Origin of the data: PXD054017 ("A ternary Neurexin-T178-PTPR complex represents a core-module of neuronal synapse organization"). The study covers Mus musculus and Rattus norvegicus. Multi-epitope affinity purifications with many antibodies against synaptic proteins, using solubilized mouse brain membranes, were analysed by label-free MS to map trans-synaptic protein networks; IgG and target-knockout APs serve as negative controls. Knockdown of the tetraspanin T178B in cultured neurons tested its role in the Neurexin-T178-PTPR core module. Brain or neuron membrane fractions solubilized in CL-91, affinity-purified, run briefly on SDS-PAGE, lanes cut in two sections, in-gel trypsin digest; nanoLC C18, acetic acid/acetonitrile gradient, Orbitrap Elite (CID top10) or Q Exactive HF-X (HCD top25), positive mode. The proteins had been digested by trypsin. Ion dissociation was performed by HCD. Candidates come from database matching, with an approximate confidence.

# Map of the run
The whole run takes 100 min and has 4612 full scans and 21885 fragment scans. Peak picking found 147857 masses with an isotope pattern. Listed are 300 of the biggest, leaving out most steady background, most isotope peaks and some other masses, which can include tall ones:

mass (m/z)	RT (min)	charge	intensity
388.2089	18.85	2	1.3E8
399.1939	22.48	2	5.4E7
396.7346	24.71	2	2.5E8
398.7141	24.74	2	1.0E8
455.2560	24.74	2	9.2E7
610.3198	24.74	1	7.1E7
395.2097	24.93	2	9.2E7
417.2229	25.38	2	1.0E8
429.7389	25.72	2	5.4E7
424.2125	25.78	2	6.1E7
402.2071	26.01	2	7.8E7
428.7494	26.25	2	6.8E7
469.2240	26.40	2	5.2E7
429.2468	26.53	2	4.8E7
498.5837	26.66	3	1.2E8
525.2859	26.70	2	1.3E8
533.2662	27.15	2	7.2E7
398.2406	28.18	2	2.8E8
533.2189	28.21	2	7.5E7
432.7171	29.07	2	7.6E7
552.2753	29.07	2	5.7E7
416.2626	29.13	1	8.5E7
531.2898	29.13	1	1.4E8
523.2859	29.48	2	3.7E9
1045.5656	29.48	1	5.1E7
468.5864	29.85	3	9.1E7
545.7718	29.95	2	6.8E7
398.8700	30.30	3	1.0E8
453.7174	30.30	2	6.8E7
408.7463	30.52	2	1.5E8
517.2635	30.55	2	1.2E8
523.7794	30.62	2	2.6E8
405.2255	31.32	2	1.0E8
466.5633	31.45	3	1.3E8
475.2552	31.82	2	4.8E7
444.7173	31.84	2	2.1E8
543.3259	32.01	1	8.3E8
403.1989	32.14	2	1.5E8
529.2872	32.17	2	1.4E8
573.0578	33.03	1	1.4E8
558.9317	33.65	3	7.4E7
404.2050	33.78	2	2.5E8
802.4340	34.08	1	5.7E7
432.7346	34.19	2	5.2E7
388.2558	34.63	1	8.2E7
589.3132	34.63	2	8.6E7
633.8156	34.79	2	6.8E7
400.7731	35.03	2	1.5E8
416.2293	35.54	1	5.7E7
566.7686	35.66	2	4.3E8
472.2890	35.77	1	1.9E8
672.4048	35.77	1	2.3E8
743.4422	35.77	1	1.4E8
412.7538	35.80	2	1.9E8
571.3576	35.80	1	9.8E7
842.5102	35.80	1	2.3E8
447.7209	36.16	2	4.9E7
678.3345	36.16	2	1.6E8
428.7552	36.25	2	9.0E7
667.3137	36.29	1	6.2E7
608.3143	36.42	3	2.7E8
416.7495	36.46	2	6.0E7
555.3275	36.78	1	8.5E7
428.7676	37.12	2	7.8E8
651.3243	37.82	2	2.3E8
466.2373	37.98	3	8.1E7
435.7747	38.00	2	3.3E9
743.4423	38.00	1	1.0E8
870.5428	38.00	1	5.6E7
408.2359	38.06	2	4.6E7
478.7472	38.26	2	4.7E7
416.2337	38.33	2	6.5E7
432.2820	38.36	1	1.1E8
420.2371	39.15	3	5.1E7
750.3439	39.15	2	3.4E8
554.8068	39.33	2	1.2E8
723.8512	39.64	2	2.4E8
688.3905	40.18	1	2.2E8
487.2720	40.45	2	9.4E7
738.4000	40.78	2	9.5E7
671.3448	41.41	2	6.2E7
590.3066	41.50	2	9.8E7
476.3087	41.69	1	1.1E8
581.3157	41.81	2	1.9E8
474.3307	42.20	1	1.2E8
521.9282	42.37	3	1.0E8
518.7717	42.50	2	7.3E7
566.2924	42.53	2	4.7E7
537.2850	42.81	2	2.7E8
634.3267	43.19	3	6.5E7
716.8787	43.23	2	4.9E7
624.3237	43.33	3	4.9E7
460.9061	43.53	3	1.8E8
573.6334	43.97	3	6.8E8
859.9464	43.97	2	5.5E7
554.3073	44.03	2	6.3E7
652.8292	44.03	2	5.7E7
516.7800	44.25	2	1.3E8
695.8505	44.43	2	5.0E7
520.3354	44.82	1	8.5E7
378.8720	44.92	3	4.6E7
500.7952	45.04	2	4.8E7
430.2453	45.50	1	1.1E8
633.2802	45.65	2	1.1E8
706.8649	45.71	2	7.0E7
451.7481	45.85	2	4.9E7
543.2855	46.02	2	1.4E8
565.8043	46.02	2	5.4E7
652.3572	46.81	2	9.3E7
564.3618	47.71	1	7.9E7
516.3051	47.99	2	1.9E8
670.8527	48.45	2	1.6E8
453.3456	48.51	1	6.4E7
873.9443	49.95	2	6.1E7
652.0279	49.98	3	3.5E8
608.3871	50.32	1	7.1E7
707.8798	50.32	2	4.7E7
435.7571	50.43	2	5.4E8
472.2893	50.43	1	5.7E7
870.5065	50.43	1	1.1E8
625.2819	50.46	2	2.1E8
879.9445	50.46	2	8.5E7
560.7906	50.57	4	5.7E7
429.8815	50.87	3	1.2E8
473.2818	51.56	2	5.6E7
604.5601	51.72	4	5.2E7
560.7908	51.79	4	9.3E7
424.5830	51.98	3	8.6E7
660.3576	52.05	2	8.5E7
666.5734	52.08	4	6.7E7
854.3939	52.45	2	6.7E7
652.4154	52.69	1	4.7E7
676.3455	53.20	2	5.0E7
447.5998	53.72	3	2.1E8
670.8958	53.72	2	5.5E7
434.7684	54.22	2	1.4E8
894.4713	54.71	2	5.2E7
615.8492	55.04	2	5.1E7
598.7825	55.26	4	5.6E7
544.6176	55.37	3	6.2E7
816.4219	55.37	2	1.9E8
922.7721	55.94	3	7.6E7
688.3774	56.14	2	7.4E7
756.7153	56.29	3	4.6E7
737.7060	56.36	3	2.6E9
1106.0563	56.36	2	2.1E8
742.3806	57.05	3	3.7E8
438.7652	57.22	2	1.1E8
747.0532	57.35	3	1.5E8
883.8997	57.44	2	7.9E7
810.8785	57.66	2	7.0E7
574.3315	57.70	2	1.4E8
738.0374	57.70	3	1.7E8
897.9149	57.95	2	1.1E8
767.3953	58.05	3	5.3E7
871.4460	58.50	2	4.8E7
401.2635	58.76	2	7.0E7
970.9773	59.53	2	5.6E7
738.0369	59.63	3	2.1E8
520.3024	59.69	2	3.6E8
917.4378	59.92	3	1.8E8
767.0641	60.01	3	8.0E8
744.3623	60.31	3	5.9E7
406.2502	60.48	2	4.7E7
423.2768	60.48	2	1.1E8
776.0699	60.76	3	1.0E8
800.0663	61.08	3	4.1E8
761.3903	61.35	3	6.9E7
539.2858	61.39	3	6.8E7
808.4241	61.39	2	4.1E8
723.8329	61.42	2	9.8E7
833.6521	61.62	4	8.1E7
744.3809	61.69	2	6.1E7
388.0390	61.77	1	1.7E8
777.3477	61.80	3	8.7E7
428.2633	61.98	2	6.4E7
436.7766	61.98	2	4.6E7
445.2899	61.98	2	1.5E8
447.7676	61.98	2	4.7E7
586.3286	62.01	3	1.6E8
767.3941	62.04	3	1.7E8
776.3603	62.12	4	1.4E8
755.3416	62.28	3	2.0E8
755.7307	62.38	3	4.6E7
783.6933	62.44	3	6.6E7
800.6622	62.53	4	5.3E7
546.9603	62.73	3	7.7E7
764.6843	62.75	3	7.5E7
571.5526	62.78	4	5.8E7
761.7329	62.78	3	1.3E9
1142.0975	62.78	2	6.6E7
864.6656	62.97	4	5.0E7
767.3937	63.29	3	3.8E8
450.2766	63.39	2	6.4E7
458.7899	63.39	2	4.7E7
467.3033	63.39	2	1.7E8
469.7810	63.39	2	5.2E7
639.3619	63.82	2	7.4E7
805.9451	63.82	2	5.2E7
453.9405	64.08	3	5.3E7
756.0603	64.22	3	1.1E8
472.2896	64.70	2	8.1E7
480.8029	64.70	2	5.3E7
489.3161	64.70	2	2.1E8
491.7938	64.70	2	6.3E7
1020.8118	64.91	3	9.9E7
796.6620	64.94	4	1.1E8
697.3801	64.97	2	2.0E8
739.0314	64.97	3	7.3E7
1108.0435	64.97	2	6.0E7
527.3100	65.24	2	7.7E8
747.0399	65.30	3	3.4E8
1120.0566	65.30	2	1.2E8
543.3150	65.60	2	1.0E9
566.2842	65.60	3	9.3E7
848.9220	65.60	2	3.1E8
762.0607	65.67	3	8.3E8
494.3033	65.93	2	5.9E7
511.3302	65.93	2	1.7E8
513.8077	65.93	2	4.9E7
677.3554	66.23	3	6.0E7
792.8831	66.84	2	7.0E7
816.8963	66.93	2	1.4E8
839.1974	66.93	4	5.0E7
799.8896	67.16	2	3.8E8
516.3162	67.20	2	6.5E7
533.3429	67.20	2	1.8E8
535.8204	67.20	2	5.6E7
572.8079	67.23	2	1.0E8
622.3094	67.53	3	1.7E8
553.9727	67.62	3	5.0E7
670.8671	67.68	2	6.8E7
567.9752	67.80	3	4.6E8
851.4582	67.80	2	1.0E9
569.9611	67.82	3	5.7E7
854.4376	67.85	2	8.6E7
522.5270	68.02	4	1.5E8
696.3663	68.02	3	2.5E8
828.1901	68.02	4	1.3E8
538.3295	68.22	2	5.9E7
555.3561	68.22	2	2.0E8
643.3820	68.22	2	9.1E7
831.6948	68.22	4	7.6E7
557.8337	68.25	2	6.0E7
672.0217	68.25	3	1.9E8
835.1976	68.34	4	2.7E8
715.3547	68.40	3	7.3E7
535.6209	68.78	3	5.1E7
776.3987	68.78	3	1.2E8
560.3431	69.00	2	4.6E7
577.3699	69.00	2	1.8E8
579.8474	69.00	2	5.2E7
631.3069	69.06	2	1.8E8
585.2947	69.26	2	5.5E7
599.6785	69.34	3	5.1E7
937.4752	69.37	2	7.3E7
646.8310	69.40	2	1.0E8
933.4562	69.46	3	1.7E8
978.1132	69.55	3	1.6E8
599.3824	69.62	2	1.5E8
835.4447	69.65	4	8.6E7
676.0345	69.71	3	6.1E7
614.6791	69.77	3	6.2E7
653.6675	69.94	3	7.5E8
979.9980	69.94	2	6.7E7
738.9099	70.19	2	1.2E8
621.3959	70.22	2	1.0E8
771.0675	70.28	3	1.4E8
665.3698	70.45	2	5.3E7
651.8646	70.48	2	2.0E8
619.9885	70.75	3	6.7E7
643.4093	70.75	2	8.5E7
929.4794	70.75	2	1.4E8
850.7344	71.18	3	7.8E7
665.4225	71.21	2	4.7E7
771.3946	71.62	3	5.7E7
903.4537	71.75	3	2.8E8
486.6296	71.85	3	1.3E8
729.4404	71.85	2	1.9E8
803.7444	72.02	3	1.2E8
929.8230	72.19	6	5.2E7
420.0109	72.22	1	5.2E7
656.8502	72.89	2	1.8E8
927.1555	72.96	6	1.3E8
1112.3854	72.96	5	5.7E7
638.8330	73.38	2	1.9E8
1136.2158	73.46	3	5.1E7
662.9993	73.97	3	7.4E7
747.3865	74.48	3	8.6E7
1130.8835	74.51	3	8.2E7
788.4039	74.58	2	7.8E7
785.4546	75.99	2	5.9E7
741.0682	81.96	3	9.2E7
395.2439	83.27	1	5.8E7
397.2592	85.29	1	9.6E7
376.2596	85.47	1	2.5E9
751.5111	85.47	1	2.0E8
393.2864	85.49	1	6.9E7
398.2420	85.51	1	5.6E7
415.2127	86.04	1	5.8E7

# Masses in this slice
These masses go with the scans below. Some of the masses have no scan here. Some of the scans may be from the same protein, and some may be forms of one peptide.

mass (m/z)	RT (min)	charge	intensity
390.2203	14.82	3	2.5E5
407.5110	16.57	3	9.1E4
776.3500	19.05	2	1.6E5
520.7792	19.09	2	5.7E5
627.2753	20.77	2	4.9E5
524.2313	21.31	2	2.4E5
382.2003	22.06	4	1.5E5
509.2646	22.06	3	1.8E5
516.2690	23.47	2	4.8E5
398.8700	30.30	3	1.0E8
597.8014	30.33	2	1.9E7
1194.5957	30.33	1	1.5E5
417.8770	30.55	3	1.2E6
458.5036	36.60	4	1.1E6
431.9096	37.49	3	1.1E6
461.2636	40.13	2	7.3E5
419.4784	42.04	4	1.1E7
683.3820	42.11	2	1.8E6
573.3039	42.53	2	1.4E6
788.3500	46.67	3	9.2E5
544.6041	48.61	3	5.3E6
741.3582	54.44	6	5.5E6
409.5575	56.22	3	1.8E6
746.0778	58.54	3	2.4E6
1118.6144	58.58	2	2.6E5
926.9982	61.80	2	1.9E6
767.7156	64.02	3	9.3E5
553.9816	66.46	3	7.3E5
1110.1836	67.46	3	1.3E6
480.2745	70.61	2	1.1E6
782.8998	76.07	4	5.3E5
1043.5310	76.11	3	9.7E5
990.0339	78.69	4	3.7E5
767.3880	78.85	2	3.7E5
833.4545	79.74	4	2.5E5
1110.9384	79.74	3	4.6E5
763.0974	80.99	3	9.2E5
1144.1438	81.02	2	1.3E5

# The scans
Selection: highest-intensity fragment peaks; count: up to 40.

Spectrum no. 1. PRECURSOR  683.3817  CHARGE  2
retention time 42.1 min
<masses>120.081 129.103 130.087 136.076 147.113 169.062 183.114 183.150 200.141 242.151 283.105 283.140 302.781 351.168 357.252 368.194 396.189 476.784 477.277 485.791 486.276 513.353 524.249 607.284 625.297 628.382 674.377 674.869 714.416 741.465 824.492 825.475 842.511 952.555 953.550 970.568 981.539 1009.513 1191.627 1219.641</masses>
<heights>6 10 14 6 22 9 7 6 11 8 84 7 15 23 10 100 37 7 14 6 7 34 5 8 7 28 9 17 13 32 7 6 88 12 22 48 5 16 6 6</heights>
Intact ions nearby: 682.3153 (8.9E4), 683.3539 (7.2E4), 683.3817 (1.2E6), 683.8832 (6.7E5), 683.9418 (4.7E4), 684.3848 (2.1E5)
Explained peaks: y1-H2O (129.103), y1-NH3 (130.087), y1 (147.113), b2 (169.062), internal-IQ (242.151), b3 (283.105), y3 (357.252), a4 (368.194), b4 (396.189), y8-H2O²⁺ (476.784), y8-NH3²⁺ (477.277), y8²⁺ (485.791), y4 (513.353), b5 (524.249), b6-H2O (607.284), b6 (625.297), y5 (628.382), precursor-H2O²⁺ (674.377), precursor-NH3²⁺ (674.869), y6 (741.465), y7 (842.511), y8-H2O (952.555), y8-NH3 (953.550), y8 (970.568), b9 (1009.513), b11 (1219.641)
Match: [Gln->pyro-Glu]-QGNIQTLDRPIK
P(correct): 99%
Source protein: Potassium channel tetramerization domain containing 16 (Kctd16, A0ABK0M5I7, Rattus norvegicus)

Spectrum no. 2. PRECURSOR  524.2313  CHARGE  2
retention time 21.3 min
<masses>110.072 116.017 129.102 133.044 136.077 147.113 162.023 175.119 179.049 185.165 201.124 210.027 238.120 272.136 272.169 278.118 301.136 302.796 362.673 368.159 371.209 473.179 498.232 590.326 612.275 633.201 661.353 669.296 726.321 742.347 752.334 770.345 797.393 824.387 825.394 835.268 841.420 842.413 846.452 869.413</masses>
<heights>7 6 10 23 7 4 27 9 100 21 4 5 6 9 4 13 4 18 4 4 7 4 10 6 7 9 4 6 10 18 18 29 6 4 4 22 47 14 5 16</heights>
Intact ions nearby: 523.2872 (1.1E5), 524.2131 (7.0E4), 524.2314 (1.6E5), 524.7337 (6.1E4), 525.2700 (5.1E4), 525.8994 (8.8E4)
Explained peaks: imm C(cam) (133.044), y1 (179.049), b2 (272.136), y2 (278.118), b4 (498.232), b5 (612.275), b6 (669.296), a7 (742.347), b7-H2O (752.334), b7 (770.345), a8 (841.420), b8 (869.413)
Match: [Formyl]-SRPENGTVC[Carbamidomethyl]
P(correct): 60%
Could also be: S[Formyl]RPENGTVC[Carbamidomethyl] (20%); anything else (20%)
These differ only in where the modification sits.
Source protein: Transmembrane protein 178B (Tmem178b, A0A5F8MQ13, Mus musculus), if the peptide is right

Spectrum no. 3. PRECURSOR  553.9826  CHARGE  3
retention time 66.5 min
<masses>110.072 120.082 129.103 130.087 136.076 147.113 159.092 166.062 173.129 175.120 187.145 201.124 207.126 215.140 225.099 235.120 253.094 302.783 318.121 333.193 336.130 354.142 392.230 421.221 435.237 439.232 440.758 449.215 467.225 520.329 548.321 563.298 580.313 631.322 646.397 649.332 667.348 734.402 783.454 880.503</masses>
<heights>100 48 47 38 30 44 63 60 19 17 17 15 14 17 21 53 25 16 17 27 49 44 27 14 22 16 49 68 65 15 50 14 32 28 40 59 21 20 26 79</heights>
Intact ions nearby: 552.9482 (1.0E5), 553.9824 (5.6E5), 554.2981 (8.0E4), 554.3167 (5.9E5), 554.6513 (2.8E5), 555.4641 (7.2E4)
Explained peaks: imm H (110.072), y1-H2O (129.103), y1-NH3 (130.087), y1 (147.113), imm W (159.092), b1 (166.062), internal-IS-CO (173.129), internal-TL-CO (187.145), internal-IS (201.124), internal-PH-CO (207.126), internal-TL (215.140), a2 (225.099), internal-PH (235.120), b2 (253.094), y2 (333.193), b3-H2O (336.130), b3 (354.142), y6²⁺ (392.230), internal-SIPH (435.237), a4 (439.232), y7²⁺ (440.758), b4-H2O (449.215), b4 (467.225), internal-PHSLL (548.321), b5 (580.313), y5 (646.397), b6-H2O (649.332), b6 (667.348), internal-PHSLLW (734.402), y6 (783.454), y7 (880.503)
Match: [Formyl]-HSTLISIPHSLLWK
P(correct): 90%
Source protein: Potassium channel tetramerization domain containing 16 (Kctd16, A0ABK0M5I7, Rattus norvegicus)

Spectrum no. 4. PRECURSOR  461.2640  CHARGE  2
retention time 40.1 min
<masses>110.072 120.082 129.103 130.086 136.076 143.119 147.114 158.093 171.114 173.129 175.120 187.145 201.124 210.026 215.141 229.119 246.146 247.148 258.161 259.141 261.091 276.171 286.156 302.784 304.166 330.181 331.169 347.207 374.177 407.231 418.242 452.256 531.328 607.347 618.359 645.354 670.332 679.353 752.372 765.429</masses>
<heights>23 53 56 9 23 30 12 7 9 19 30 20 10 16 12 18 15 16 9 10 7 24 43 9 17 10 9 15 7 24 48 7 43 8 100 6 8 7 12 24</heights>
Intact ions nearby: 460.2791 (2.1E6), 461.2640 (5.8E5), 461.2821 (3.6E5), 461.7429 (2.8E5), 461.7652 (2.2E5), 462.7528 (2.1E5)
Explained peaks: imm F (120.082), a1 (129.103), y1-NH3 (158.093), internal-SL-CO (173.129), y1 (175.120), internal-SL (201.124), y2-H2O (258.161), y2-NH3 (259.141), y2 (276.171), b2-H2O (286.156), b2 (304.166), y3-NH3 (330.181), y3 (347.207), b3-NH3 (374.177), y4 (418.242), precursor-H2O²⁺ (452.256), y5 (531.328), y6 (618.359), y7 (765.429)
Match: [Formyl]-KFSLAATR
P(correct): 65%
Could also be: K[Formyl]FSLAATR (25%)
These differ only in where the modification sits.
Source protein: Tropomodulin-2 (Tmod2, P70566, Rattus norvegicus)

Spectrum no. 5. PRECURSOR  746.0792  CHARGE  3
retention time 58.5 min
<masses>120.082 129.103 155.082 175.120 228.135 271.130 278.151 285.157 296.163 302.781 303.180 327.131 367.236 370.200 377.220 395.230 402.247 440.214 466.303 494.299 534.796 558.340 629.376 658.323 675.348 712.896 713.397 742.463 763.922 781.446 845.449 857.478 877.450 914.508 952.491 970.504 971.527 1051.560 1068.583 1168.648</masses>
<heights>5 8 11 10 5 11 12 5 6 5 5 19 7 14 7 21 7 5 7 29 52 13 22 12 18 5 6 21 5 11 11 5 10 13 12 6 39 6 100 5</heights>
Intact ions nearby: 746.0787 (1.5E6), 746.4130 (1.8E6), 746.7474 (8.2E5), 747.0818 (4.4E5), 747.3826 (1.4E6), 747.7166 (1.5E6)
Explained peaks: a2 (129.103), internal-PG (155.082), y1 (175.120), internal-IN (228.135), internal-PPT-H2O (278.151), internal-GIN (285.157), internal-PPT (296.163), y2 (303.180), internal-PGGD (327.131), internal-PPTV (395.230), y3 (402.247), internal-PGGDL (440.214), internal-PPTVV (494.299), y10²⁺ (534.796), y4 (558.340), y5 (629.376), b6-NH3 (658.323), b6 (675.348), y6 (742.463), y15²⁺ (781.446), y8 (914.508), b9-H2O (952.491), b9 (970.504), y9 (971.527), b10-H2O (1051.560), y10 (1068.583), b11 (1168.648)
Match: VGINYQPPTVVPGGDLARVQR
P(correct): 99%
Source protein: Tubulin alpha-1C chain (Tuba1c, Q6AYZ1, Rattus norvegicus)

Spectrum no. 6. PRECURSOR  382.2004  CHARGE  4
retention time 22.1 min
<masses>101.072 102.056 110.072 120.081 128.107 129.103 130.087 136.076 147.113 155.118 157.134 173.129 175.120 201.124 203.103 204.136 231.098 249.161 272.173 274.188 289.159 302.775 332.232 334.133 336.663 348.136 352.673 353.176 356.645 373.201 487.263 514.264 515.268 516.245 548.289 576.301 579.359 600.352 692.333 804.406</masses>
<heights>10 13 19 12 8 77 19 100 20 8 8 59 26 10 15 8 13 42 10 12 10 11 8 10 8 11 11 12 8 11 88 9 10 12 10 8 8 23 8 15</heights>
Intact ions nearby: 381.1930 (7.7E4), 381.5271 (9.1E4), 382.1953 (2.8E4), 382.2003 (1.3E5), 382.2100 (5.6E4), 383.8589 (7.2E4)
Explained peaks: imm E (102.056), y1-H2O (129.103), y1-NH3 (130.087), imm Y (136.076), y1 (147.113), a2 (173.129), b2 (201.124), y3 (332.232), y6²⁺ (353.176), y9²⁺ (548.289), y5 (576.301), y7 (804.406)
Match: TVTEYKVEEDGKK
P(correct): 99%
Source protein: Eukaryotic translation initiation factor 3 subunit G (Eif3g, Q5RK09, Rattus norvegicus)

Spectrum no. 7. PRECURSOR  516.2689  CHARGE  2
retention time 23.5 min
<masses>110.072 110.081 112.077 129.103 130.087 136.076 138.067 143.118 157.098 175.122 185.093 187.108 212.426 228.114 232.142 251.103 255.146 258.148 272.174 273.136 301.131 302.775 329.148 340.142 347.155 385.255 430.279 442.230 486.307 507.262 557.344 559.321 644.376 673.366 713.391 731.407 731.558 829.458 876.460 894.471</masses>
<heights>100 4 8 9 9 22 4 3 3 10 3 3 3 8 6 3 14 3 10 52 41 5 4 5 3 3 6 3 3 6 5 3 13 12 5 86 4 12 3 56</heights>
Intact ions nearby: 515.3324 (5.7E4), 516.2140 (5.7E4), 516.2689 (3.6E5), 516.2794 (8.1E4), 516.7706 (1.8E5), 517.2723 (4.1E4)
Explained peaks: imm H (110.072), imm Y (136.076), y1 (175.122), internal-YS (251.103), y2-NH3 (255.146), y2 (272.174), a2 (273.136), b2 (301.131), y3 (385.255), y4 (486.307), precursor-H2O²⁺ (507.262), y5 (557.344), y6 (644.376), y7-H2O (713.391), y7 (731.407), y8-H2O (876.460), y8 (894.471)
Match: HYSSATIPR
P(correct): 99%
Source protein: Transmembrane protein 178B (Tmem178b, A0A5F8MQ13, Mus musculus)

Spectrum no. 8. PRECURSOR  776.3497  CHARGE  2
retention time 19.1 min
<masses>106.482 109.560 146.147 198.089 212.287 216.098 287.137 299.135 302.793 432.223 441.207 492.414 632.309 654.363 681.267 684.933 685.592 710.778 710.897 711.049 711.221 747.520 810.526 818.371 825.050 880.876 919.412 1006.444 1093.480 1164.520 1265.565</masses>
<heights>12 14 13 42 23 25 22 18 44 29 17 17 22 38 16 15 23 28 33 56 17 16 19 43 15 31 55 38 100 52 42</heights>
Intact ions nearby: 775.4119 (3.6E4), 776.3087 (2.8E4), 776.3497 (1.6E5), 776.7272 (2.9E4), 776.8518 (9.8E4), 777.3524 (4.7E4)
Explained peaks: b3-H2O (198.089), b3 (216.098), b4 (287.137), y4 (432.223), b6-H2O (441.207), y6 (632.309), y8 (818.371), y9 (919.412), y10 (1006.444), y11 (1093.480), y12 (1164.520), y13 (1265.565)
Match: GSAATASSTGEAEGAER
P(correct): 99%
Source protein: Nedd4 family interacting protein 2 (Ndfip2, A0A8I6G338, Rattus norvegicus)

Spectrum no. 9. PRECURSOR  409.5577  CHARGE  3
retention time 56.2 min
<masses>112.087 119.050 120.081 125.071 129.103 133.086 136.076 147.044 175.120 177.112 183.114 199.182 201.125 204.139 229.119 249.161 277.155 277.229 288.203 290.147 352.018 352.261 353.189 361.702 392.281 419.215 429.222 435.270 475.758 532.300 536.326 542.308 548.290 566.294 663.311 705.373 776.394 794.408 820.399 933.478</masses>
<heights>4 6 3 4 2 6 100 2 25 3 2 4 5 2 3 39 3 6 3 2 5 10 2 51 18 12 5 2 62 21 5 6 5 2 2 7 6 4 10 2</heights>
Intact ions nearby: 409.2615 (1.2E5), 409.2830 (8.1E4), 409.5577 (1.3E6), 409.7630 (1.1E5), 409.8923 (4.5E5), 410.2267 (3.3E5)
Explained peaks: imm R-NH3 (112.087), imm Y (136.076), y1 (175.120), internal-LD-CO (201.125), internal-LD (229.119), a2 (249.161), b2 (277.155), y2 (290.147), y5-NH3²⁺ (353.189), y5²⁺ (361.702), y6²⁺ (419.215), y3-NH3 (429.222), y7²⁺ (475.758), y8²⁺ (532.300), y4-NH3 (542.308), y5-NH3 (705.373), y6-NH3 (820.399), y7-NH3 (933.478)
Match: YILDYLRDR
P(correct): 99%
Source protein: Potassium channel tetramerization domain containing 16 (Kctd16, A0ABK0M5I7, Rattus norvegicus)

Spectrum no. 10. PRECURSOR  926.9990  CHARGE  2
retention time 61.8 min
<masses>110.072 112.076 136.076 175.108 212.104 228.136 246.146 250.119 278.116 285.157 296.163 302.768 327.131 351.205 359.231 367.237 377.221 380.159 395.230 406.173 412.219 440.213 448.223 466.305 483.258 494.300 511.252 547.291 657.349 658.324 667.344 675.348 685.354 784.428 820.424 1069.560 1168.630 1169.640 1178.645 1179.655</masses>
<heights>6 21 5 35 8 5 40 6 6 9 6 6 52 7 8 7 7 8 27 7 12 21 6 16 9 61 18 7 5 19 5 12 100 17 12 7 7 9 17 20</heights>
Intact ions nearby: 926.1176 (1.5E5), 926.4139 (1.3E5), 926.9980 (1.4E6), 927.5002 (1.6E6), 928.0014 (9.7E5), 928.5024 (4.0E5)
Relative to scan 5, the neutral mass is about 383.23 Da lighter. The peaks in common include that scan's b6 and b11. Shifted by that mass: scan 5's y10 to 685.354 (y7 here).
Explained peaks: imm Y (136.076), internal-GIN (285.157), internal-PGGDL (440.213), internal-PGGDLA (511.252), b5 (547.291), b6-NH3 (658.324), y7-H2O (667.344), b6 (675.348), y7 (685.354), y8 (784.428), b10 (1069.560), b11 (1168.630), b11 iso1 (1169.640), y12 (1178.645), y12 iso1 (1179.655)
Match: VGINYQPPTVVPGGDLAR
P(correct): 60%
Could also be: anything else (40%)
Source protein: Tubulin alpha-1C chain (Tuba1c, Q6AYZ1, Rattus norvegicus), if the peptide is right

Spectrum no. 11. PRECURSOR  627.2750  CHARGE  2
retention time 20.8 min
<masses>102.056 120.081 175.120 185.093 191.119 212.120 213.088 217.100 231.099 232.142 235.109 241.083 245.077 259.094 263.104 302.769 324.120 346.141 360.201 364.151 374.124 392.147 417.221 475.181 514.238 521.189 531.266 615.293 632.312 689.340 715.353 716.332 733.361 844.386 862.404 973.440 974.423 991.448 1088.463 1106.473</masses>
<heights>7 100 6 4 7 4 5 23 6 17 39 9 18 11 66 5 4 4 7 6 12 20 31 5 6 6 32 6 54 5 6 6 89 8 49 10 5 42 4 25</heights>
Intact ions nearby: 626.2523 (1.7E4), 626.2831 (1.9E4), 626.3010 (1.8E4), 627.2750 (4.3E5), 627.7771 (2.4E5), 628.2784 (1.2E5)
Explained peaks: imm E (102.056), imm F (120.081), y1 (175.120), internal-ET-H2O (213.088), internal-ET (231.099), y2 (232.142), a2 (235.109), internal-EE-H2O (241.083), internal-DE (245.077), internal-EE (259.094), b2 (263.104), y3 (360.201), a3 (364.151), internal-DEE (374.124), b3 (392.147), y4 (417.221), y5-NH3 (514.238), b4 (521.189), y5 (531.266), y6-NH3 (615.293), y6 (632.312), y7-H2O (715.353), y7-NH3 (716.332), y7 (733.361), y8-H2O (844.386), y8 (862.404), y9-H2O (973.440), y9-NH3 (974.423), y9 (991.448), y10-H2O (1088.463), y10 (1106.473)
Match: FDEETTNGQGR
P(correct): 99%
Source protein: Tropomodulin-2 (Tmod2, P70566, Rattus norvegicus)

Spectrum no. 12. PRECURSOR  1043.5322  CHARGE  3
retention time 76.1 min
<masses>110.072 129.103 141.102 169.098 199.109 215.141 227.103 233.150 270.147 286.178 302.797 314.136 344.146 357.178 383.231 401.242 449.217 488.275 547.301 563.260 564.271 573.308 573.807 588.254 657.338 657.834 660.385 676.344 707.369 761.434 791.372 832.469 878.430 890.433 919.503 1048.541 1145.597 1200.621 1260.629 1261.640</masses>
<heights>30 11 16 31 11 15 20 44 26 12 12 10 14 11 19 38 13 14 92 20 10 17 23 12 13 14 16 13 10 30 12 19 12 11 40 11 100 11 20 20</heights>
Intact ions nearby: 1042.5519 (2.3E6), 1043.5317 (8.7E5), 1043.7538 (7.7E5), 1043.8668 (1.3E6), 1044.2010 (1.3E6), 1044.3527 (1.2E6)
Explained peaks: internal-PA-CO (141.102), internal-PA (169.098), internal-PE-CO (199.109), internal-TL (215.141), internal-PE (227.103), internal-ATL (286.178), internal-PES (314.136), internal-LDD (344.146), internal-LEN (357.178), internal-ATLP (383.231), y5 (547.301), y11²⁺ (573.308), y11²⁺ iso1 (573.807), b5 (588.254), b11²⁺ (657.338), b11²⁺ iso1 (657.834), y6 (660.385), y7 (761.434), y8 (832.469), b15²⁺ (878.430), y9 (919.503), y10 (1048.541), y11 (1145.597), y12 (1260.629), y12 iso1 (1261.640)
Match: LSEEELKQLENVLDDLDPESATLPAGFR
P(correct): 90%
Source protein: Tropomodulin-2 (Tmod2, P70566, Rattus norvegicus)

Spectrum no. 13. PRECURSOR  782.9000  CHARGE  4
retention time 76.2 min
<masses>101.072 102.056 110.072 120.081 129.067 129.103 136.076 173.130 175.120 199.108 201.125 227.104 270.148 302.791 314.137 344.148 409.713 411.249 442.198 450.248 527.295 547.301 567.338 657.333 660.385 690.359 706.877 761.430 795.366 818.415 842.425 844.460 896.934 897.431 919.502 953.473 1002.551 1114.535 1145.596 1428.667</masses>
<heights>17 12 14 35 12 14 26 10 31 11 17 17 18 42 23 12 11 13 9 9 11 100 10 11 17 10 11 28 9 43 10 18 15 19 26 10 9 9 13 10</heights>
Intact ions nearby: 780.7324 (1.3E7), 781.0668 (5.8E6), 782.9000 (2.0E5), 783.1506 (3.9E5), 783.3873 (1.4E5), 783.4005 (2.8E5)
The same neutral mass as scan 12, in a different charge state and at about the same time. The peaks in common include scan 12's b11²⁺, y5, y6, y7, y9 and y11.
Explained peaks: imm Q (101.072), imm E (102.056), imm F (120.081), internal-AG (129.067), a2 (173.130), y1 (175.120), internal-PE-CO (199.108), b2 (201.125), internal-PE (227.104), internal-PES (314.137), internal-LDD (344.148), y4 (450.248), y5 (547.301), b11²⁺ (657.333), y6 (660.385), b12²⁺ (706.877), y7 (761.430), y9 (919.502), y11 (1145.596)
Match: LSEEELKQLENVLDDLDPESATLPAGFR
P(correct): 90%
Source protein: Tropomodulin-2 (Tmod2, P70566, Rattus norvegicus)

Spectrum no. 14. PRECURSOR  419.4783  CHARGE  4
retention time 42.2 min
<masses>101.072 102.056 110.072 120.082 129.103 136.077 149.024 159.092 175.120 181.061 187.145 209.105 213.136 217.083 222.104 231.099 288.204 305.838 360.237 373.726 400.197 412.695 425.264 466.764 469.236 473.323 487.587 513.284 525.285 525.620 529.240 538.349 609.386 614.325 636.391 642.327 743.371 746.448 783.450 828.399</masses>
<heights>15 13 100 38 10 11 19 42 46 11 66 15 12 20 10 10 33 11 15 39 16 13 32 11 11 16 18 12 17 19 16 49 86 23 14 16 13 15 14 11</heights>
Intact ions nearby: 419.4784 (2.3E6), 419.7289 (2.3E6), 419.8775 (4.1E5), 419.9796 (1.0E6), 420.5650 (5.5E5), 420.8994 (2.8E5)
Explained peaks: imm Q (101.072), imm E (102.056), imm H (110.072), imm W (159.092), y1 (175.120), a2 (187.145), internal-HA (209.105), y3²⁺ (213.136), y2 (288.204), y6²⁺ (373.726), internal-RQD (400.197), y3 (425.264), y7²⁺ (466.764), y11³⁺ (487.587), internal-IRQD (513.284), y12³⁺ (525.285), y12³⁺ iso1 (525.620), internal-RQDE (529.240), y4 (538.349), y5 (609.386), b5 (614.325), b6 (743.371), y6 (746.448)
Match: TIRQDEWHALHLR
P(correct): 99%
Source protein: Transmembrane protein 178B (Tmem178b, A0A5F8MQ13, Mus musculus)

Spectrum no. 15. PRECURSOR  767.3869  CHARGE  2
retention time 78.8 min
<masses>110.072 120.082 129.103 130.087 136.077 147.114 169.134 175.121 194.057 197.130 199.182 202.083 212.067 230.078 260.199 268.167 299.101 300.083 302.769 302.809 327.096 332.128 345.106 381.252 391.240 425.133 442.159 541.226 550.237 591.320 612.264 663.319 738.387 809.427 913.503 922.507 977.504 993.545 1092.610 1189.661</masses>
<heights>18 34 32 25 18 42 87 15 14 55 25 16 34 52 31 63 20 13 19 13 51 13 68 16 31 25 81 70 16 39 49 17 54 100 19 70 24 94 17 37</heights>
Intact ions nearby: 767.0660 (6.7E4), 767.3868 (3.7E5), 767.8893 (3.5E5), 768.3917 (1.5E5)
Explained peaks: imm F (120.082), y1-H2O (129.103), y1-NH3 (130.087), y1 (147.114), internal-PV-CO (169.134), internal-PV (197.130), a2 (202.083), b2-H2O (212.067), b2 (230.078), y2 (260.199), internal-PVA (268.167), b3-H2O (327.096), internal-AEM (332.128), b3 (345.106), internal-PVAL (381.252), y3 (391.240), b4-NH3 (425.133), b4 (442.159), b5 (541.226), y5 (591.320), b6 (612.264), y6 (738.387), y7 (809.427), y8 (922.507), y9 (993.545), y10 (1092.610), y11 (1189.661)
Match: [Formyl]-SNDPVALAFAEMLK
P(correct): 90%
Source protein: Tropomodulin-2 (Tmod2, P70566, Rattus norvegicus)

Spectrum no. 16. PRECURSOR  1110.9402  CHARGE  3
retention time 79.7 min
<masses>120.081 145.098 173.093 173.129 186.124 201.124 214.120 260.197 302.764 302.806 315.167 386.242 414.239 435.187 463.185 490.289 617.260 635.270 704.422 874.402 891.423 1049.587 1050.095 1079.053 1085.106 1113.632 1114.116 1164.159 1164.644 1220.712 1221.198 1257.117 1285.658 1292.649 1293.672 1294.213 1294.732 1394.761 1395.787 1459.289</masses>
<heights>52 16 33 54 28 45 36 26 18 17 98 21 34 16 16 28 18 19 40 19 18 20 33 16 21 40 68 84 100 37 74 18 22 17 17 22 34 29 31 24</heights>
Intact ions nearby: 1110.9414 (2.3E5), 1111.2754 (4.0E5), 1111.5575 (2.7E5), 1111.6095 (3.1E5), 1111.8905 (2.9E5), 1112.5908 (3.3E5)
Explained peaks: imm F (120.081), a2 (173.129), internal-NV-CO (186.124), b2 (201.124), internal-NV (214.120), y2 (260.197), b3 (315.167), a4 (386.242), b4 (414.239), y4 (490.289), y6 (704.422), b8-NH3 (874.402), b8 (891.423), y19²⁺ (1049.587), y19²⁺ iso1 (1050.095), y20²⁺ (1085.106), y21²⁺ (1113.632), y22²⁺ (1164.159), y24²⁺ (1294.213), y26²⁺ (1394.761), y27²⁺ (1459.289)
Match: SLNVESNFITGAGILALVEALRENDTLTEIK
P(correct): 90%
Source protein: Tropomodulin-2 (Tmod2, P70566, Rattus norvegicus)

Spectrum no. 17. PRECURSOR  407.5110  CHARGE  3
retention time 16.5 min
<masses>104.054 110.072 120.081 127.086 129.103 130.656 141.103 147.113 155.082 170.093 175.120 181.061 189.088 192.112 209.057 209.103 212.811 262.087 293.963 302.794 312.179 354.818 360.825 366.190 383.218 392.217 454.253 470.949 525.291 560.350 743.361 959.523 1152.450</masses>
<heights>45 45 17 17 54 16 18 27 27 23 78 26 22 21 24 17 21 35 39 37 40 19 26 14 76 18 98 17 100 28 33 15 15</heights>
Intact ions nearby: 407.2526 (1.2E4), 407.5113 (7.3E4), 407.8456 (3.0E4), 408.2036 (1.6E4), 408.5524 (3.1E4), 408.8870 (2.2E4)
Explained peaks: imm M (104.054), imm H (110.072), y1 (175.120), y3²⁺ (192.112), internal-AH (209.103), b2 (262.087), y2 (312.179), y3-NH3 (366.190), y3 (383.218), y4 (454.253), y5 (525.291), y7 (743.361)
Match: NM[Oxidation]SESMAAAHR
P(correct): 98%
Source protein: Nedd4 family interacting protein 2 (Ndfip2, A0A8I6G338, Rattus norvegicus)

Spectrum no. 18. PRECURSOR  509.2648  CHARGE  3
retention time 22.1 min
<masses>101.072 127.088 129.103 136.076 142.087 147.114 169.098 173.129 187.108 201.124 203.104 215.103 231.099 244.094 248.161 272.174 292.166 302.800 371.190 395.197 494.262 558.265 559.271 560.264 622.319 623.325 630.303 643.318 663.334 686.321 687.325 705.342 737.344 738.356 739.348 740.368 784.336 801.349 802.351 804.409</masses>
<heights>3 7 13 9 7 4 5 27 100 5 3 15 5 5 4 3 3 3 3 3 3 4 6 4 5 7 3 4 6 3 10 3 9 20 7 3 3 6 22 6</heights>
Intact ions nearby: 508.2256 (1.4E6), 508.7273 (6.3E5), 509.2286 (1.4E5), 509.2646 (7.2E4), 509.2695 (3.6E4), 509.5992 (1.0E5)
Same neutral mass as scan 6, in a different charge state and at about the same time. Shared peaks include that scan's b2, y1 and y7.
Explained peaks: y1-H2O (129.103), imm Y (136.076), y1 (147.114), a2 (173.129), b2 (201.124), y5-NH3 (559.271), y11²⁺ (663.334), y6-H2O (687.325), y6 (705.342), y7 (804.409)
Match: TVTEYKVEEDGKK
P(correct): 90%
Source protein: Eukaryotic translation initiation factor 3 subunit G (Eif3g, Q5RK09, Rattus norvegicus)

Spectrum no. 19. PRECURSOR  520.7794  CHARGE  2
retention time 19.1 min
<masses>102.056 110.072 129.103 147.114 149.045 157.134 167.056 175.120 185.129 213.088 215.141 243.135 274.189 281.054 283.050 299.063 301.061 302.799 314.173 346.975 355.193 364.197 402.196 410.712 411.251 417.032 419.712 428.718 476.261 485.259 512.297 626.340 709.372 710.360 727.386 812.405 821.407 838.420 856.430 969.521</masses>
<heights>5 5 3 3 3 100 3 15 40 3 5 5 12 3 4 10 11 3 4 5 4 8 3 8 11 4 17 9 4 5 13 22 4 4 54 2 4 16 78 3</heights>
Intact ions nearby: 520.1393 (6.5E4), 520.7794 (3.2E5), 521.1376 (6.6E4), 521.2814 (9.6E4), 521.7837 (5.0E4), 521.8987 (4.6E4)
Explained peaks: imm E (102.056), imm H (110.072), a2 (157.134), y1 (175.120), b2 (185.129), internal-LE-CO (215.141), internal-LE (243.135), y2 (274.189), b3 (314.173), y6-H2O²⁺ (355.193), y6²⁺ (364.197), y3 (411.251), y7-H2O²⁺ (419.712), y7²⁺ (428.718), y8-H2O²⁺ (476.261), y8²⁺ (485.259), y4 (512.297), y5 (626.340), y6-H2O (709.372), y6-NH3 (710.360), y6 (727.386), y7-H2O (838.420), y7 (856.430), y8 (969.521)
Match: ALETNTHVR
P(correct): 99%
Source protein: Tropomodulin-2 (Tmod2, P70566, Rattus norvegicus)

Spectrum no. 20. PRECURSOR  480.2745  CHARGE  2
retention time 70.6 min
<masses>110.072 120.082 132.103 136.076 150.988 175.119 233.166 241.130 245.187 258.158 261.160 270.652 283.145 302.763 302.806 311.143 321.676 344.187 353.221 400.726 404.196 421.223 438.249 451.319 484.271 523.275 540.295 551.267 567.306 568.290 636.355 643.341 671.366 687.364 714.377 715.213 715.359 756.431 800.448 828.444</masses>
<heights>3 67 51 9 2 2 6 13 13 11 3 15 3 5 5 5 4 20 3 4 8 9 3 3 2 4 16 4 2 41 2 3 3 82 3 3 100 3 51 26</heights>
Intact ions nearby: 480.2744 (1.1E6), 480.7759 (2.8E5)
Explained peaks: imm F (120.082), y1 (132.103), imm Y (136.076), internal-FL-CO (233.166), b2-NH3 (241.130), y2 (245.187), b2 (258.158), internal-FL (261.160), internal-YF-CO (283.145), internal-YF (311.143), b3-NH3 (404.196), b3 (421.223), a4 (540.295), b4-NH3 (551.267), b4 (568.290), a5 (687.364), b5 (715.359), a6 (800.448), b6 (828.444)
Match: TRYFFLL
P(correct): 99%
Source protein: Nedd4 family interacting protein 2 (Ndfip2, A0A8I6G338, Rattus norvegicus)

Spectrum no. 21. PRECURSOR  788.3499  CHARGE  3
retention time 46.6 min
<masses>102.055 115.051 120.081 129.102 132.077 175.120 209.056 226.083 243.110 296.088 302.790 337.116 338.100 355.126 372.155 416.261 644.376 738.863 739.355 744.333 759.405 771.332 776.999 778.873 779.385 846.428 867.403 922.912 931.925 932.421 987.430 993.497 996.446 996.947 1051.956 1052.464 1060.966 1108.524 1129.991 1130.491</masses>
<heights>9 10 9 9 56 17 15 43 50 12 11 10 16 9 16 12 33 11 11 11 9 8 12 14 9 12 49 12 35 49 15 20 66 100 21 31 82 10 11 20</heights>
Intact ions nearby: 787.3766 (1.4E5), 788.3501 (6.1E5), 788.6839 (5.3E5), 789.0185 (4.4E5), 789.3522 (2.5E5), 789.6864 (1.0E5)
Explained peaks: imm E (102.055), imm F (120.081), y1 (175.120), b2-NH3 (226.083), b2 (243.110), b3-NH3 (355.126), b3 (372.155), y3 (416.261), y5 (644.376), y12²⁺ (738.863), y6 (759.405), y13-NH3²⁺ (778.873), y7 (846.428), y14²⁺ (867.403), y15-H2O²⁺ (922.912), y15²⁺ (931.925), y15²⁺ iso1 (932.421), y16-H2O²⁺ (987.430), y8 (993.497), y16²⁺ (996.446), y16²⁺ iso1 (996.947), y17-H2O²⁺ (1051.956), y17-NH3²⁺ (1052.464), y17²⁺ (1060.966), y9 (1108.524)
Match: NQEEEC[Carbamidomethyl]PPRDDFSDVEQLR
P(correct): 99%
Source protein: Nedd4 family interacting protein 2 (Ndfip2, A0A8I6G338, Rattus norvegicus)

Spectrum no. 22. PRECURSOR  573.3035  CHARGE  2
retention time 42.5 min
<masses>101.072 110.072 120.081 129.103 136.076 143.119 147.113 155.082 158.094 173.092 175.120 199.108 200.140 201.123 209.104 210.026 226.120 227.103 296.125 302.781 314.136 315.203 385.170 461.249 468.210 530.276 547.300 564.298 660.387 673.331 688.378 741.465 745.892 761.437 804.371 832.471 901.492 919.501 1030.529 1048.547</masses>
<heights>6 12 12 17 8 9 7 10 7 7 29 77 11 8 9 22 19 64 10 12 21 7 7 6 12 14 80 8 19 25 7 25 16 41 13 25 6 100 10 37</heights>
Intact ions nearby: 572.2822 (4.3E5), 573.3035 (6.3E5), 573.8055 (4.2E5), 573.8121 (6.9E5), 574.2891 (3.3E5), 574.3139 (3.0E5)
Against scan 13, this peptide measures about 1982.98 Da lighter. Shared peaks include that scan's y1, y5, y6, y7 and y9.
Explained peaks: imm F (120.081), internal-AT-H2O (155.082), y1-NH3 (158.094), internal-AT (173.092), y1 (175.120), a2 (199.108), internal-PAG (226.120), b2 (227.103), b3-H2O (296.125), b3 (314.136), b4 (385.170), b5-H2O (468.210), y5-NH3 (530.276), y5 (547.300), precursor-H2O²⁺ (564.298), y6 (660.387), y7 (761.437), y8 (832.471), y9-H2O (901.492), y9 (919.501), y10-H2O (1030.529), y10 (1048.547)
Match: PESATLPAGFR
P(correct): 99%
Source protein: Tropomodulin-2 (Tmod2, P70566, Rattus norvegicus)

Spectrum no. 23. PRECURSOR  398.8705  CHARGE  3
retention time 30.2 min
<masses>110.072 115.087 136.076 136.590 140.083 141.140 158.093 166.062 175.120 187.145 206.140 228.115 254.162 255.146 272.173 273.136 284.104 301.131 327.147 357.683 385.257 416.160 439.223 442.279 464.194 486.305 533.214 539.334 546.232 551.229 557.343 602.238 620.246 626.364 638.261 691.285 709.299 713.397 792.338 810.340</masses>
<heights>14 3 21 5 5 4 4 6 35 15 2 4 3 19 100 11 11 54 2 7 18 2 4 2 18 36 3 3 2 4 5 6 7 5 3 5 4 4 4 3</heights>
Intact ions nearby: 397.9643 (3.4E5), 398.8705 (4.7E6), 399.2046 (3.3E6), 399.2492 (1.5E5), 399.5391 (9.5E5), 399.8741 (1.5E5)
Against scan 7, the neutral mass is about 163.07 Da heavier. The peaks in common include that scan's y1, y2, y3, y4 and y5. Shifted by that mass: that scan's b2 to 464.194 (b3 here).
Explained peaks: imm H (110.072), imm Y (136.076), y2²⁺ (136.590), y1-NH3 (158.093), y1 (175.120), y2-H2O (254.162), y2-NH3 (255.146), y2 (272.173), a2 (273.136), b2 (301.131), y3 (385.257), y8-NH3²⁺ (439.223), b3 (464.194), y4 (486.305), b4-H2O (533.214), y5-H2O (539.334), b4 (551.229), y5 (557.343), b5-H2O (620.246), y6-H2O (626.364), b5 (638.261), b6-H2O (691.285), b6 (709.299), y7-H2O (713.397), b7-H2O (792.338), b7 (810.340)
Match: YHYSSATIPR
P(correct): 99%
Source protein: Transmembrane protein 178B (Tmem178b, A0A5F8MQ13, Mus musculus)

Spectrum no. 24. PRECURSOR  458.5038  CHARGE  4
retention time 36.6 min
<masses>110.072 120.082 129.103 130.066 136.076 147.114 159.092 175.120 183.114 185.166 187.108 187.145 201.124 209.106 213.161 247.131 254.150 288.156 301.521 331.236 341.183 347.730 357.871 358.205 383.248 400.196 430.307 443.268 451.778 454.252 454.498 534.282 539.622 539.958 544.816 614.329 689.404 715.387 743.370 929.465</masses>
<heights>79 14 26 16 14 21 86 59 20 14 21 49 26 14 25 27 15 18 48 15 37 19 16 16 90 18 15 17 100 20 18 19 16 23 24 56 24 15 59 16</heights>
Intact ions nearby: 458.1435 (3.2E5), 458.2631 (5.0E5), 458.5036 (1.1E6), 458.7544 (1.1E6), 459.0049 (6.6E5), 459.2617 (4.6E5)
Compared with scan 14, the neutral mass is about 156.10 Da heavier. The peaks in common include scan 14's b5, b6 and y1. Shifted by that mass, divided by the ion's charge: scan 14's y6²⁺ to 451.778 (y7²⁺ here), y7²⁺ to 544.816 (y8²⁺ here), y11³⁺ to 539.622 (y12³⁺ here).
Explained peaks: imm H (110.072), imm W (159.092), y1 (175.120), a2 (187.145), internal-HA (209.106), y7³⁺ (301.521), y5²⁺ (347.730), y6²⁺ (383.248), internal-RQD (400.196), y7-NH3²⁺ (443.268), y7²⁺ (451.778), y12³⁺ (539.622), y12³⁺ iso1 (539.958), y8²⁺ (544.816), b5 (614.329), b6 (743.370)
Match: TIRQDEWHALHLRR
P(correct): 99%
Source protein: Transmembrane protein 178B (Tmem178b, A0A5F8MQ13, Mus musculus)

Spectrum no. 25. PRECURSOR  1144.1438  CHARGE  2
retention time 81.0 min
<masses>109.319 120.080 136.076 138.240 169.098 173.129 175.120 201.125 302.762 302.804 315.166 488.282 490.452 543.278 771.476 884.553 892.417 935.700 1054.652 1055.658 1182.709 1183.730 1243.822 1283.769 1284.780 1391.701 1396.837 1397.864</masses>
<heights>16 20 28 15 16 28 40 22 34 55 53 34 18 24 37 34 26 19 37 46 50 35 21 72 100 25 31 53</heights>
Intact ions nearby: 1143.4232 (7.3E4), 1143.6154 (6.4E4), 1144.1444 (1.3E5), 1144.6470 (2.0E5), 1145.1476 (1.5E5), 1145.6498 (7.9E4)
Explained peaks: imm F (120.080), a2 (173.129), y1 (175.120), b2 (201.125), b3 (315.166), y4 (488.282), b5 (543.278), y7 (771.476), y8 (884.553), y10 (1054.652), y10 iso1 (1055.658), y12 (1182.709), y13 (1283.769), y13 iso1 (1284.780), y14 (1396.837)
Match: SLNVESNFITGAGILALVEALR
P(correct): 99%
Source protein: Tropomodulin-2 (Tmod2, P70566, Rattus norvegicus)

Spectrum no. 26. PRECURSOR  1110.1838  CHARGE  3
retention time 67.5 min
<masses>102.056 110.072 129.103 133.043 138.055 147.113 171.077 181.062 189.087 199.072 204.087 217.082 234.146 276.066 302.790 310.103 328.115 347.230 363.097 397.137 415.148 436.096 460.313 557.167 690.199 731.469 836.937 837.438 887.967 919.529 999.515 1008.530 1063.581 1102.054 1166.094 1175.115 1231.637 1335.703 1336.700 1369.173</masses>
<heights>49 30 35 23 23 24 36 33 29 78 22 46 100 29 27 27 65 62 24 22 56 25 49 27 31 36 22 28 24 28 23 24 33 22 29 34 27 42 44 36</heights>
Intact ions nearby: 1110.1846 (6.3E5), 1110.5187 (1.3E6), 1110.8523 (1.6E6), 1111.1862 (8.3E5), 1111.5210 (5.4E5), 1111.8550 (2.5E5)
Explained peaks: nothing assigned
Match: no confident match

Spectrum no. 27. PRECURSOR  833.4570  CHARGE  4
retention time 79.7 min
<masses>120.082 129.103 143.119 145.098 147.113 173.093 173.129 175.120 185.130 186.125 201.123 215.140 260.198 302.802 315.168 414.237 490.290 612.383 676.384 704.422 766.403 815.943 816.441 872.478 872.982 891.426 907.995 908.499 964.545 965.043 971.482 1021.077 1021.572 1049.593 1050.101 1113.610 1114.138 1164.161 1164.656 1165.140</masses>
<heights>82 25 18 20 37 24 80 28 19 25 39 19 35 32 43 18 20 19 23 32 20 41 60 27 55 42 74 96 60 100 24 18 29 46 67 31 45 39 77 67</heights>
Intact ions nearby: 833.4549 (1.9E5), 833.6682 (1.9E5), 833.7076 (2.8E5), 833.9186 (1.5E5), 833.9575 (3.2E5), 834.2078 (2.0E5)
Same neutral mass as scan 16, at another charge and at about the same time. Recurring here: scan 16's b4, b8, y2, y4, y6, y19²⁺, y21²⁺ and y22²⁺.
Explained peaks: imm F (120.082), y1-H2O (129.103), y1 (147.113), a2 (173.129), internal-LA (185.130), b2 (201.123), internal-IT (215.140), y2 (260.198), b3 (315.168), b4 (414.237), y4 (490.290), y6 (704.422), y13²⁺ (766.403), y14²⁺ (815.943), y14²⁺ iso1 (816.441), y15²⁺ (872.478), y15²⁺ iso1 (872.982), b8 (891.426), y16²⁺ (907.995), y16²⁺ iso1 (908.499), y17²⁺ (964.545), y17²⁺ iso1 (965.043), y18²⁺ (1021.077), y18²⁺ iso1 (1021.572), y19²⁺ (1049.593), y19²⁺ iso1 (1050.101), y21²⁺ (1113.610), y22²⁺ (1164.161), y22²⁺ iso1 (1164.656)
Match: SLNVESNFITGAGILALVEALRENDTLTEIK
P(correct): 99%
Source protein: Tropomodulin-2 (Tmod2, P70566, Rattus norvegicus)

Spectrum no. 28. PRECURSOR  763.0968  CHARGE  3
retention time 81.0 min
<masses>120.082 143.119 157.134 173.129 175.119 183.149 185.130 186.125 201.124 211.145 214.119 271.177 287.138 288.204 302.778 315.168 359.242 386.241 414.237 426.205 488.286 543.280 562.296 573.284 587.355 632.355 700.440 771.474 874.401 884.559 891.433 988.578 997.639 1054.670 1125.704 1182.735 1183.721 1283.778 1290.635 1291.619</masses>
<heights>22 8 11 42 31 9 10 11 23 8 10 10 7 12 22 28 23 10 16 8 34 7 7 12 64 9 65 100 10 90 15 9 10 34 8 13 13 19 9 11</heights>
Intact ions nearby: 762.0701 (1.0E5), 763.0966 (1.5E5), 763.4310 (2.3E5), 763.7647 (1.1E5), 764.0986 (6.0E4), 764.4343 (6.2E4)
Same neutral mass as scan 25, in a different charge state and at about the same time. The peaks in common include scan 25's b5, y1, y4, y7, y8, y10, y12 and y13.
Explained peaks: imm F (120.082), internal-LA-CO (157.134), a2 (173.129), y1 (175.119), internal-LA (185.130), internal-NV-CO (186.125), b2 (201.124), internal-NV (214.119), y2-NH3 (271.177), internal-TGAG (287.138), y2 (288.204), b3 (315.168), y3 (359.242), y7²⁺ (386.241), b4 (414.237), y4 (488.286), b5 (543.280), y5 (587.355), y6 (700.440), y7 (771.474), b8-NH3 (874.401), y8 (884.559), b8 (891.433), y9 (997.639), y10 (1054.670), y11 (1125.704), y12 (1182.735), y13 (1283.778), b13 (1290.635)
Match: SLNVESNFITGAGILALVEALR
P(correct): 99%
Source protein: Tropomodulin-2 (Tmod2, P70566, Rattus norvegicus)

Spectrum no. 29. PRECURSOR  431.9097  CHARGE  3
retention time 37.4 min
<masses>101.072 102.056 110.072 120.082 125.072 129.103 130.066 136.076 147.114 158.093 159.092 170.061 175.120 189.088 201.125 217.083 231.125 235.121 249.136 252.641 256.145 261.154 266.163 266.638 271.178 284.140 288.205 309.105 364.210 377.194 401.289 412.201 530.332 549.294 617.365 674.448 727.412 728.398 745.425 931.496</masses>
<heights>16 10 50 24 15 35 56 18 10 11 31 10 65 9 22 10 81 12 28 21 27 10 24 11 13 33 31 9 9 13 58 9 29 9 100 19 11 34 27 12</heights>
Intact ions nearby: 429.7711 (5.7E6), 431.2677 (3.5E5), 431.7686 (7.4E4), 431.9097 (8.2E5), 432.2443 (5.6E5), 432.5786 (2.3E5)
Explained peaks: imm Q (101.072), imm E (102.056), imm H (110.072), b2-NH3²⁺ (125.072), y1-NH3 (158.093), imm W (159.092), y1 (175.120), internal-SE-CO (189.088), internal-SE (217.083), internal-HP (235.121), b2-NH3 (249.136), internal-PW-CO (256.145), b2 (266.163), b4-NH3²⁺ (266.638), y2-NH3 (271.178), internal-PW (284.140), y2 (288.205), y6-H2O²⁺ (364.210), y3 (401.289), internal-PWQ (412.201), y4 (530.332), b4 (549.294), y5 (617.365), y6-H2O (727.412), y6-NH3 (728.398), y6 (745.425), y7 (931.496)
Match: KHPWQSELLR
P(correct): 99%
Source protein: Potassium channel tetramerization domain containing 16 (Kctd16, A0ABK0M5I7, Rattus norvegicus)

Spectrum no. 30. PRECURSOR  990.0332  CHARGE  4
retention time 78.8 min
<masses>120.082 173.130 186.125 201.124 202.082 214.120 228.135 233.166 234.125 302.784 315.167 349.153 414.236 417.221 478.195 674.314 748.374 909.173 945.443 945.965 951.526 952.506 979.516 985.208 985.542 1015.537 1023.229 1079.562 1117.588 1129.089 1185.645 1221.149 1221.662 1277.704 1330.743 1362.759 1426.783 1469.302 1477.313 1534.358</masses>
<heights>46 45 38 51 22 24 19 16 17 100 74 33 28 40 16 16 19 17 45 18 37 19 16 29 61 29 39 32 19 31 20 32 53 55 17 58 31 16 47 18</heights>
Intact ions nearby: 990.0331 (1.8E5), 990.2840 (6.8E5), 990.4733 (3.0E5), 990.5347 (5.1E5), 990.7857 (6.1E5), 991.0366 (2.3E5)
Against scan 27, the neutral mass is about 626.30 Da heavier. The peaks in common include that scan's b2, b3 and b4. Moved by the same mass, divided by the ion's charge: scan 27's y6 to 1330.743 (y11 here), y13²⁺ to 1079.562 (y18²⁺ here), y14²⁺ to 1129.089 (y19²⁺ here), y15²⁺ to 1185.645 (y20²⁺ here), y16²⁺ to 1221.149 (y21²⁺ here).
Explained peaks: imm F (120.082), a2 (173.130), internal-NV-CO (186.125), b2 (201.124), internal-SN (202.082), internal-NV (214.120), internal-LN (228.135), b3 (315.167), internal-SNF (349.153), b4 (414.236), y3 (417.221), internal-ESNF (478.195), y26³⁺ (951.526), y16²⁺ (979.516), y27³⁺ (985.208), precursor-H2O⁴⁺ (985.542), y18²⁺ (1079.562), y19²⁺ (1129.089), y20²⁺ (1185.645), y21²⁺ (1221.149), y22²⁺ (1277.704), y11 (1330.743), y24²⁺ (1362.759), y26²⁺ (1426.783), y27²⁺ (1477.313)
Match: SLNVESNFITGAGILALVEALRENDTLTEIKIDNQR
P(correct): 90%
Source protein: Tropomodulin-2 (Tmod2, P70566, Rattus norvegicus)

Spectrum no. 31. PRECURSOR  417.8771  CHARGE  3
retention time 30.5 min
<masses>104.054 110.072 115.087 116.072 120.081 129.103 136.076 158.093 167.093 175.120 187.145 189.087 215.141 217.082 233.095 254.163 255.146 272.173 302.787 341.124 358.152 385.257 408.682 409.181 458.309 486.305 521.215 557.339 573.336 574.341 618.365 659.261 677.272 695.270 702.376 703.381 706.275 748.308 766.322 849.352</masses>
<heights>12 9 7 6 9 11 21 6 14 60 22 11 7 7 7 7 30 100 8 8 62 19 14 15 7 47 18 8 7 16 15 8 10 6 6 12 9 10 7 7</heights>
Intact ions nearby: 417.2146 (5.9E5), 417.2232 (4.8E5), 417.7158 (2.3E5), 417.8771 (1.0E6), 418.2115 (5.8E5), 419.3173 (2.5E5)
Explained peaks: imm H (110.072), imm Y (136.076), y1-NH3 (158.093), y1 (175.120), internal-TI-CO (187.145), internal-TI (215.141), y2-H2O (254.163), y2-NH3 (255.146), y2 (272.173), b2 (358.152), y3 (385.257), y4 (486.305), b3 (521.215), y5 (557.339), b5-H2O (677.272), b5 (695.270), b6-H2O (748.308), b6 (766.322), b7-H2O (849.352)
Match: YH[Carbamidomethyl]YSSATIPR
P(correct): 40%
Could also be: [Carbamidomethyl]-YHYSSATIPR (30%); anything else (30%)
These differ only in where the modification sits.
Source protein: Transmembrane protein 178B (Tmem178b, A0A5F8MQ13, Mus musculus), if the peptide is right

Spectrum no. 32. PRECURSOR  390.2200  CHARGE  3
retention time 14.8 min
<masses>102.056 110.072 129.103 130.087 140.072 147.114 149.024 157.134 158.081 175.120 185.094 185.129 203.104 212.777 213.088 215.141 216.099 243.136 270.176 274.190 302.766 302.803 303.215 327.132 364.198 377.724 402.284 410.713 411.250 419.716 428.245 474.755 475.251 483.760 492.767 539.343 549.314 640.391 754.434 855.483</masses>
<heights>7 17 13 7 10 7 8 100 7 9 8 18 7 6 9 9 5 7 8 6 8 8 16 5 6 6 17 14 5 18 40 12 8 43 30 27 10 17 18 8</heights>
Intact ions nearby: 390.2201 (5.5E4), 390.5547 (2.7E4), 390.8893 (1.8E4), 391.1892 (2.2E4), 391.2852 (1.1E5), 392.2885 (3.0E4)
Against scan 19, this peptide measures about 128.09 Da heavier. Recurring here: that scan's b2. Moved by the same mass: scan 19's y1 to 303.215 (y2 here), y2 to 402.284 (y3 here), y3 to 539.343 (y4 here), y4 to 640.391 (y5 here), y5 to 754.434 (y6 here).
Explained peaks: imm E (102.056), imm H (110.072), y1-H2O (129.103), y1-NH3 (130.087), y1 (147.114), a2 (157.134), b2 (185.129), internal-LE-CO (215.141), internal-TN (216.099), internal-LE (243.136), y4²⁺ (270.176), y2 (303.215), y6²⁺ (377.724), y3 (402.284), y7²⁺ (428.245), y8-H2O²⁺ (483.760), y8²⁺ (492.767), y4 (539.343), y9²⁺ (549.314), y5 (640.391), y6 (754.434), y7 (855.483)
Match: ALETNTHVRK
P(correct): 99%
Source protein: Tropomodulin-2 (Tmod2, P70566, Rattus norvegicus)

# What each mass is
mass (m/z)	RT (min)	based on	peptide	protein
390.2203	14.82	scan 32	ALETNTHVRK	Tmod2
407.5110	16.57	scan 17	NM[Oxidation]SESMAAAHR	Ndfip2
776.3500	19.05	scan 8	GSAATASSTGEAEGAER	Ndfip2
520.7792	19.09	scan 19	ALETNTHVR	Tmod2
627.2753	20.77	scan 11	FDEETTNGQGR	Tmod2
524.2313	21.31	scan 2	[Formyl]-SRPENGTVC[Carbamidomethyl] (uncertain)	Tmem178b, if the peptide is right
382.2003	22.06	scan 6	TVTEYKVEEDGKK	Eif3g
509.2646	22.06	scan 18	TVTEYKVEEDGKK	Eif3g
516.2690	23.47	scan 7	HYSSATIPR	Tmem178b
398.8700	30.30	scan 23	YHYSSATIPR	Tmem178b
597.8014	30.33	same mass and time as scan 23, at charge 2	YHYSSATIPR	Tmem178b
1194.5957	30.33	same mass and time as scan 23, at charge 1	YHYSSATIPR	Tmem178b
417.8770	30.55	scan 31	YH[Carbamidomethyl]YSSATIPR (only a guess)	Tmem178b, if the peptide is right
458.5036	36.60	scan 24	TIRQDEWHALHLRR	Tmem178b
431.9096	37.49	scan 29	KHPWQSELLR	Kctd16
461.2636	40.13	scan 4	[Formyl]-KFSLAATR (site uncertain)	Tmod2
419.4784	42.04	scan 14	TIRQDEWHALHLR	Tmem178b
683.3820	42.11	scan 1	[Gln->pyro-Glu]-QGNIQTLDRPIK	Kctd16
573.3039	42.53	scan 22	PESATLPAGFR	Tmod2
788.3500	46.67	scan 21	NQEEEC[Carbamidomethyl]PPRDDFSDVEQLR	Ndfip2
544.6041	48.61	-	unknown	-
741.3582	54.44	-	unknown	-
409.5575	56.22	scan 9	YILDYLRDR	Kctd16
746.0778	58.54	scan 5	VGINYQPPTVVPGGDLARVQR	Tuba1c
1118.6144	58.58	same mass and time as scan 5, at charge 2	VGINYQPPTVVPGGDLARVQR	Tuba1c
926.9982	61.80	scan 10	VGINYQPPTVVPGGDLAR (uncertain)	Tuba1c, if the peptide is right
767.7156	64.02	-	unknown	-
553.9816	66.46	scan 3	[Formyl]-HSTLISIPHSLLWK	Kctd16
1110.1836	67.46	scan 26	unknown	-
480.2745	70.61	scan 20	TRYFFLL	Ndfip2
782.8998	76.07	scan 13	LSEEELKQLENVLDDLDPESATLPAGFR	Tmod2
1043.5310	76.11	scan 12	LSEEELKQLENVLDDLDPESATLPAGFR	Tmod2
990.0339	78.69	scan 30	SLNVESNFITGAGILALVEALRENDTLTEIKIDNQR	Tmod2
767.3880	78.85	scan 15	[Formyl]-SNDPVALAFAEMLK	Tmod2
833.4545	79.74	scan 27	SLNVESNFITGAGILALVEALRENDTLTEIK	Tmod2
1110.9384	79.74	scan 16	SLNVESNFITGAGILALVEALRENDTLTEIK	Tmod2
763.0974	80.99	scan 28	SLNVESNFITGAGILALVEALR	Tmod2
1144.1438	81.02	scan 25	SLNVESNFITGAGILALVEALR	Tmod2

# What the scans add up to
- Scans 1, 3, 9 and 29: 4 peptides of Potassium channel tetramerization domain containing 16 (Kctd16, A0ABK0M5I7, Rattus norvegicus). These scans cover residues 40-53, 84-92, 335-346 and 414-423 of its 427 residues.
- Scans 4, 11, 12, 13, 15, 16, 19, 22, 25, 27, 28, 30 and 32: 10 peptides of Tropomodulin-2 (Tmod2, P70566, Rattus norvegicus). These scans cover residues 24-51, 149-159, 221-251 and 258-293 of its 351 residues.
- Scans 7, 14, 23 and 24: 4 peptides of Transmembrane protein 178B (Tmem178b, A0A5F8MQ13, Mus musculus). These scans cover residues 138-147 and 156-169 of its 294 residues. Scans 2 and 31 may belong here too.
- Scans 8, 17, 20 and 21: 4 peptides of Nedd4 family interacting protein 2 (Ndfip2, A0A8I6G338, Rattus norvegicus). These scans cover residues 89-105, 234-252 and 345-362 of its 362 residues.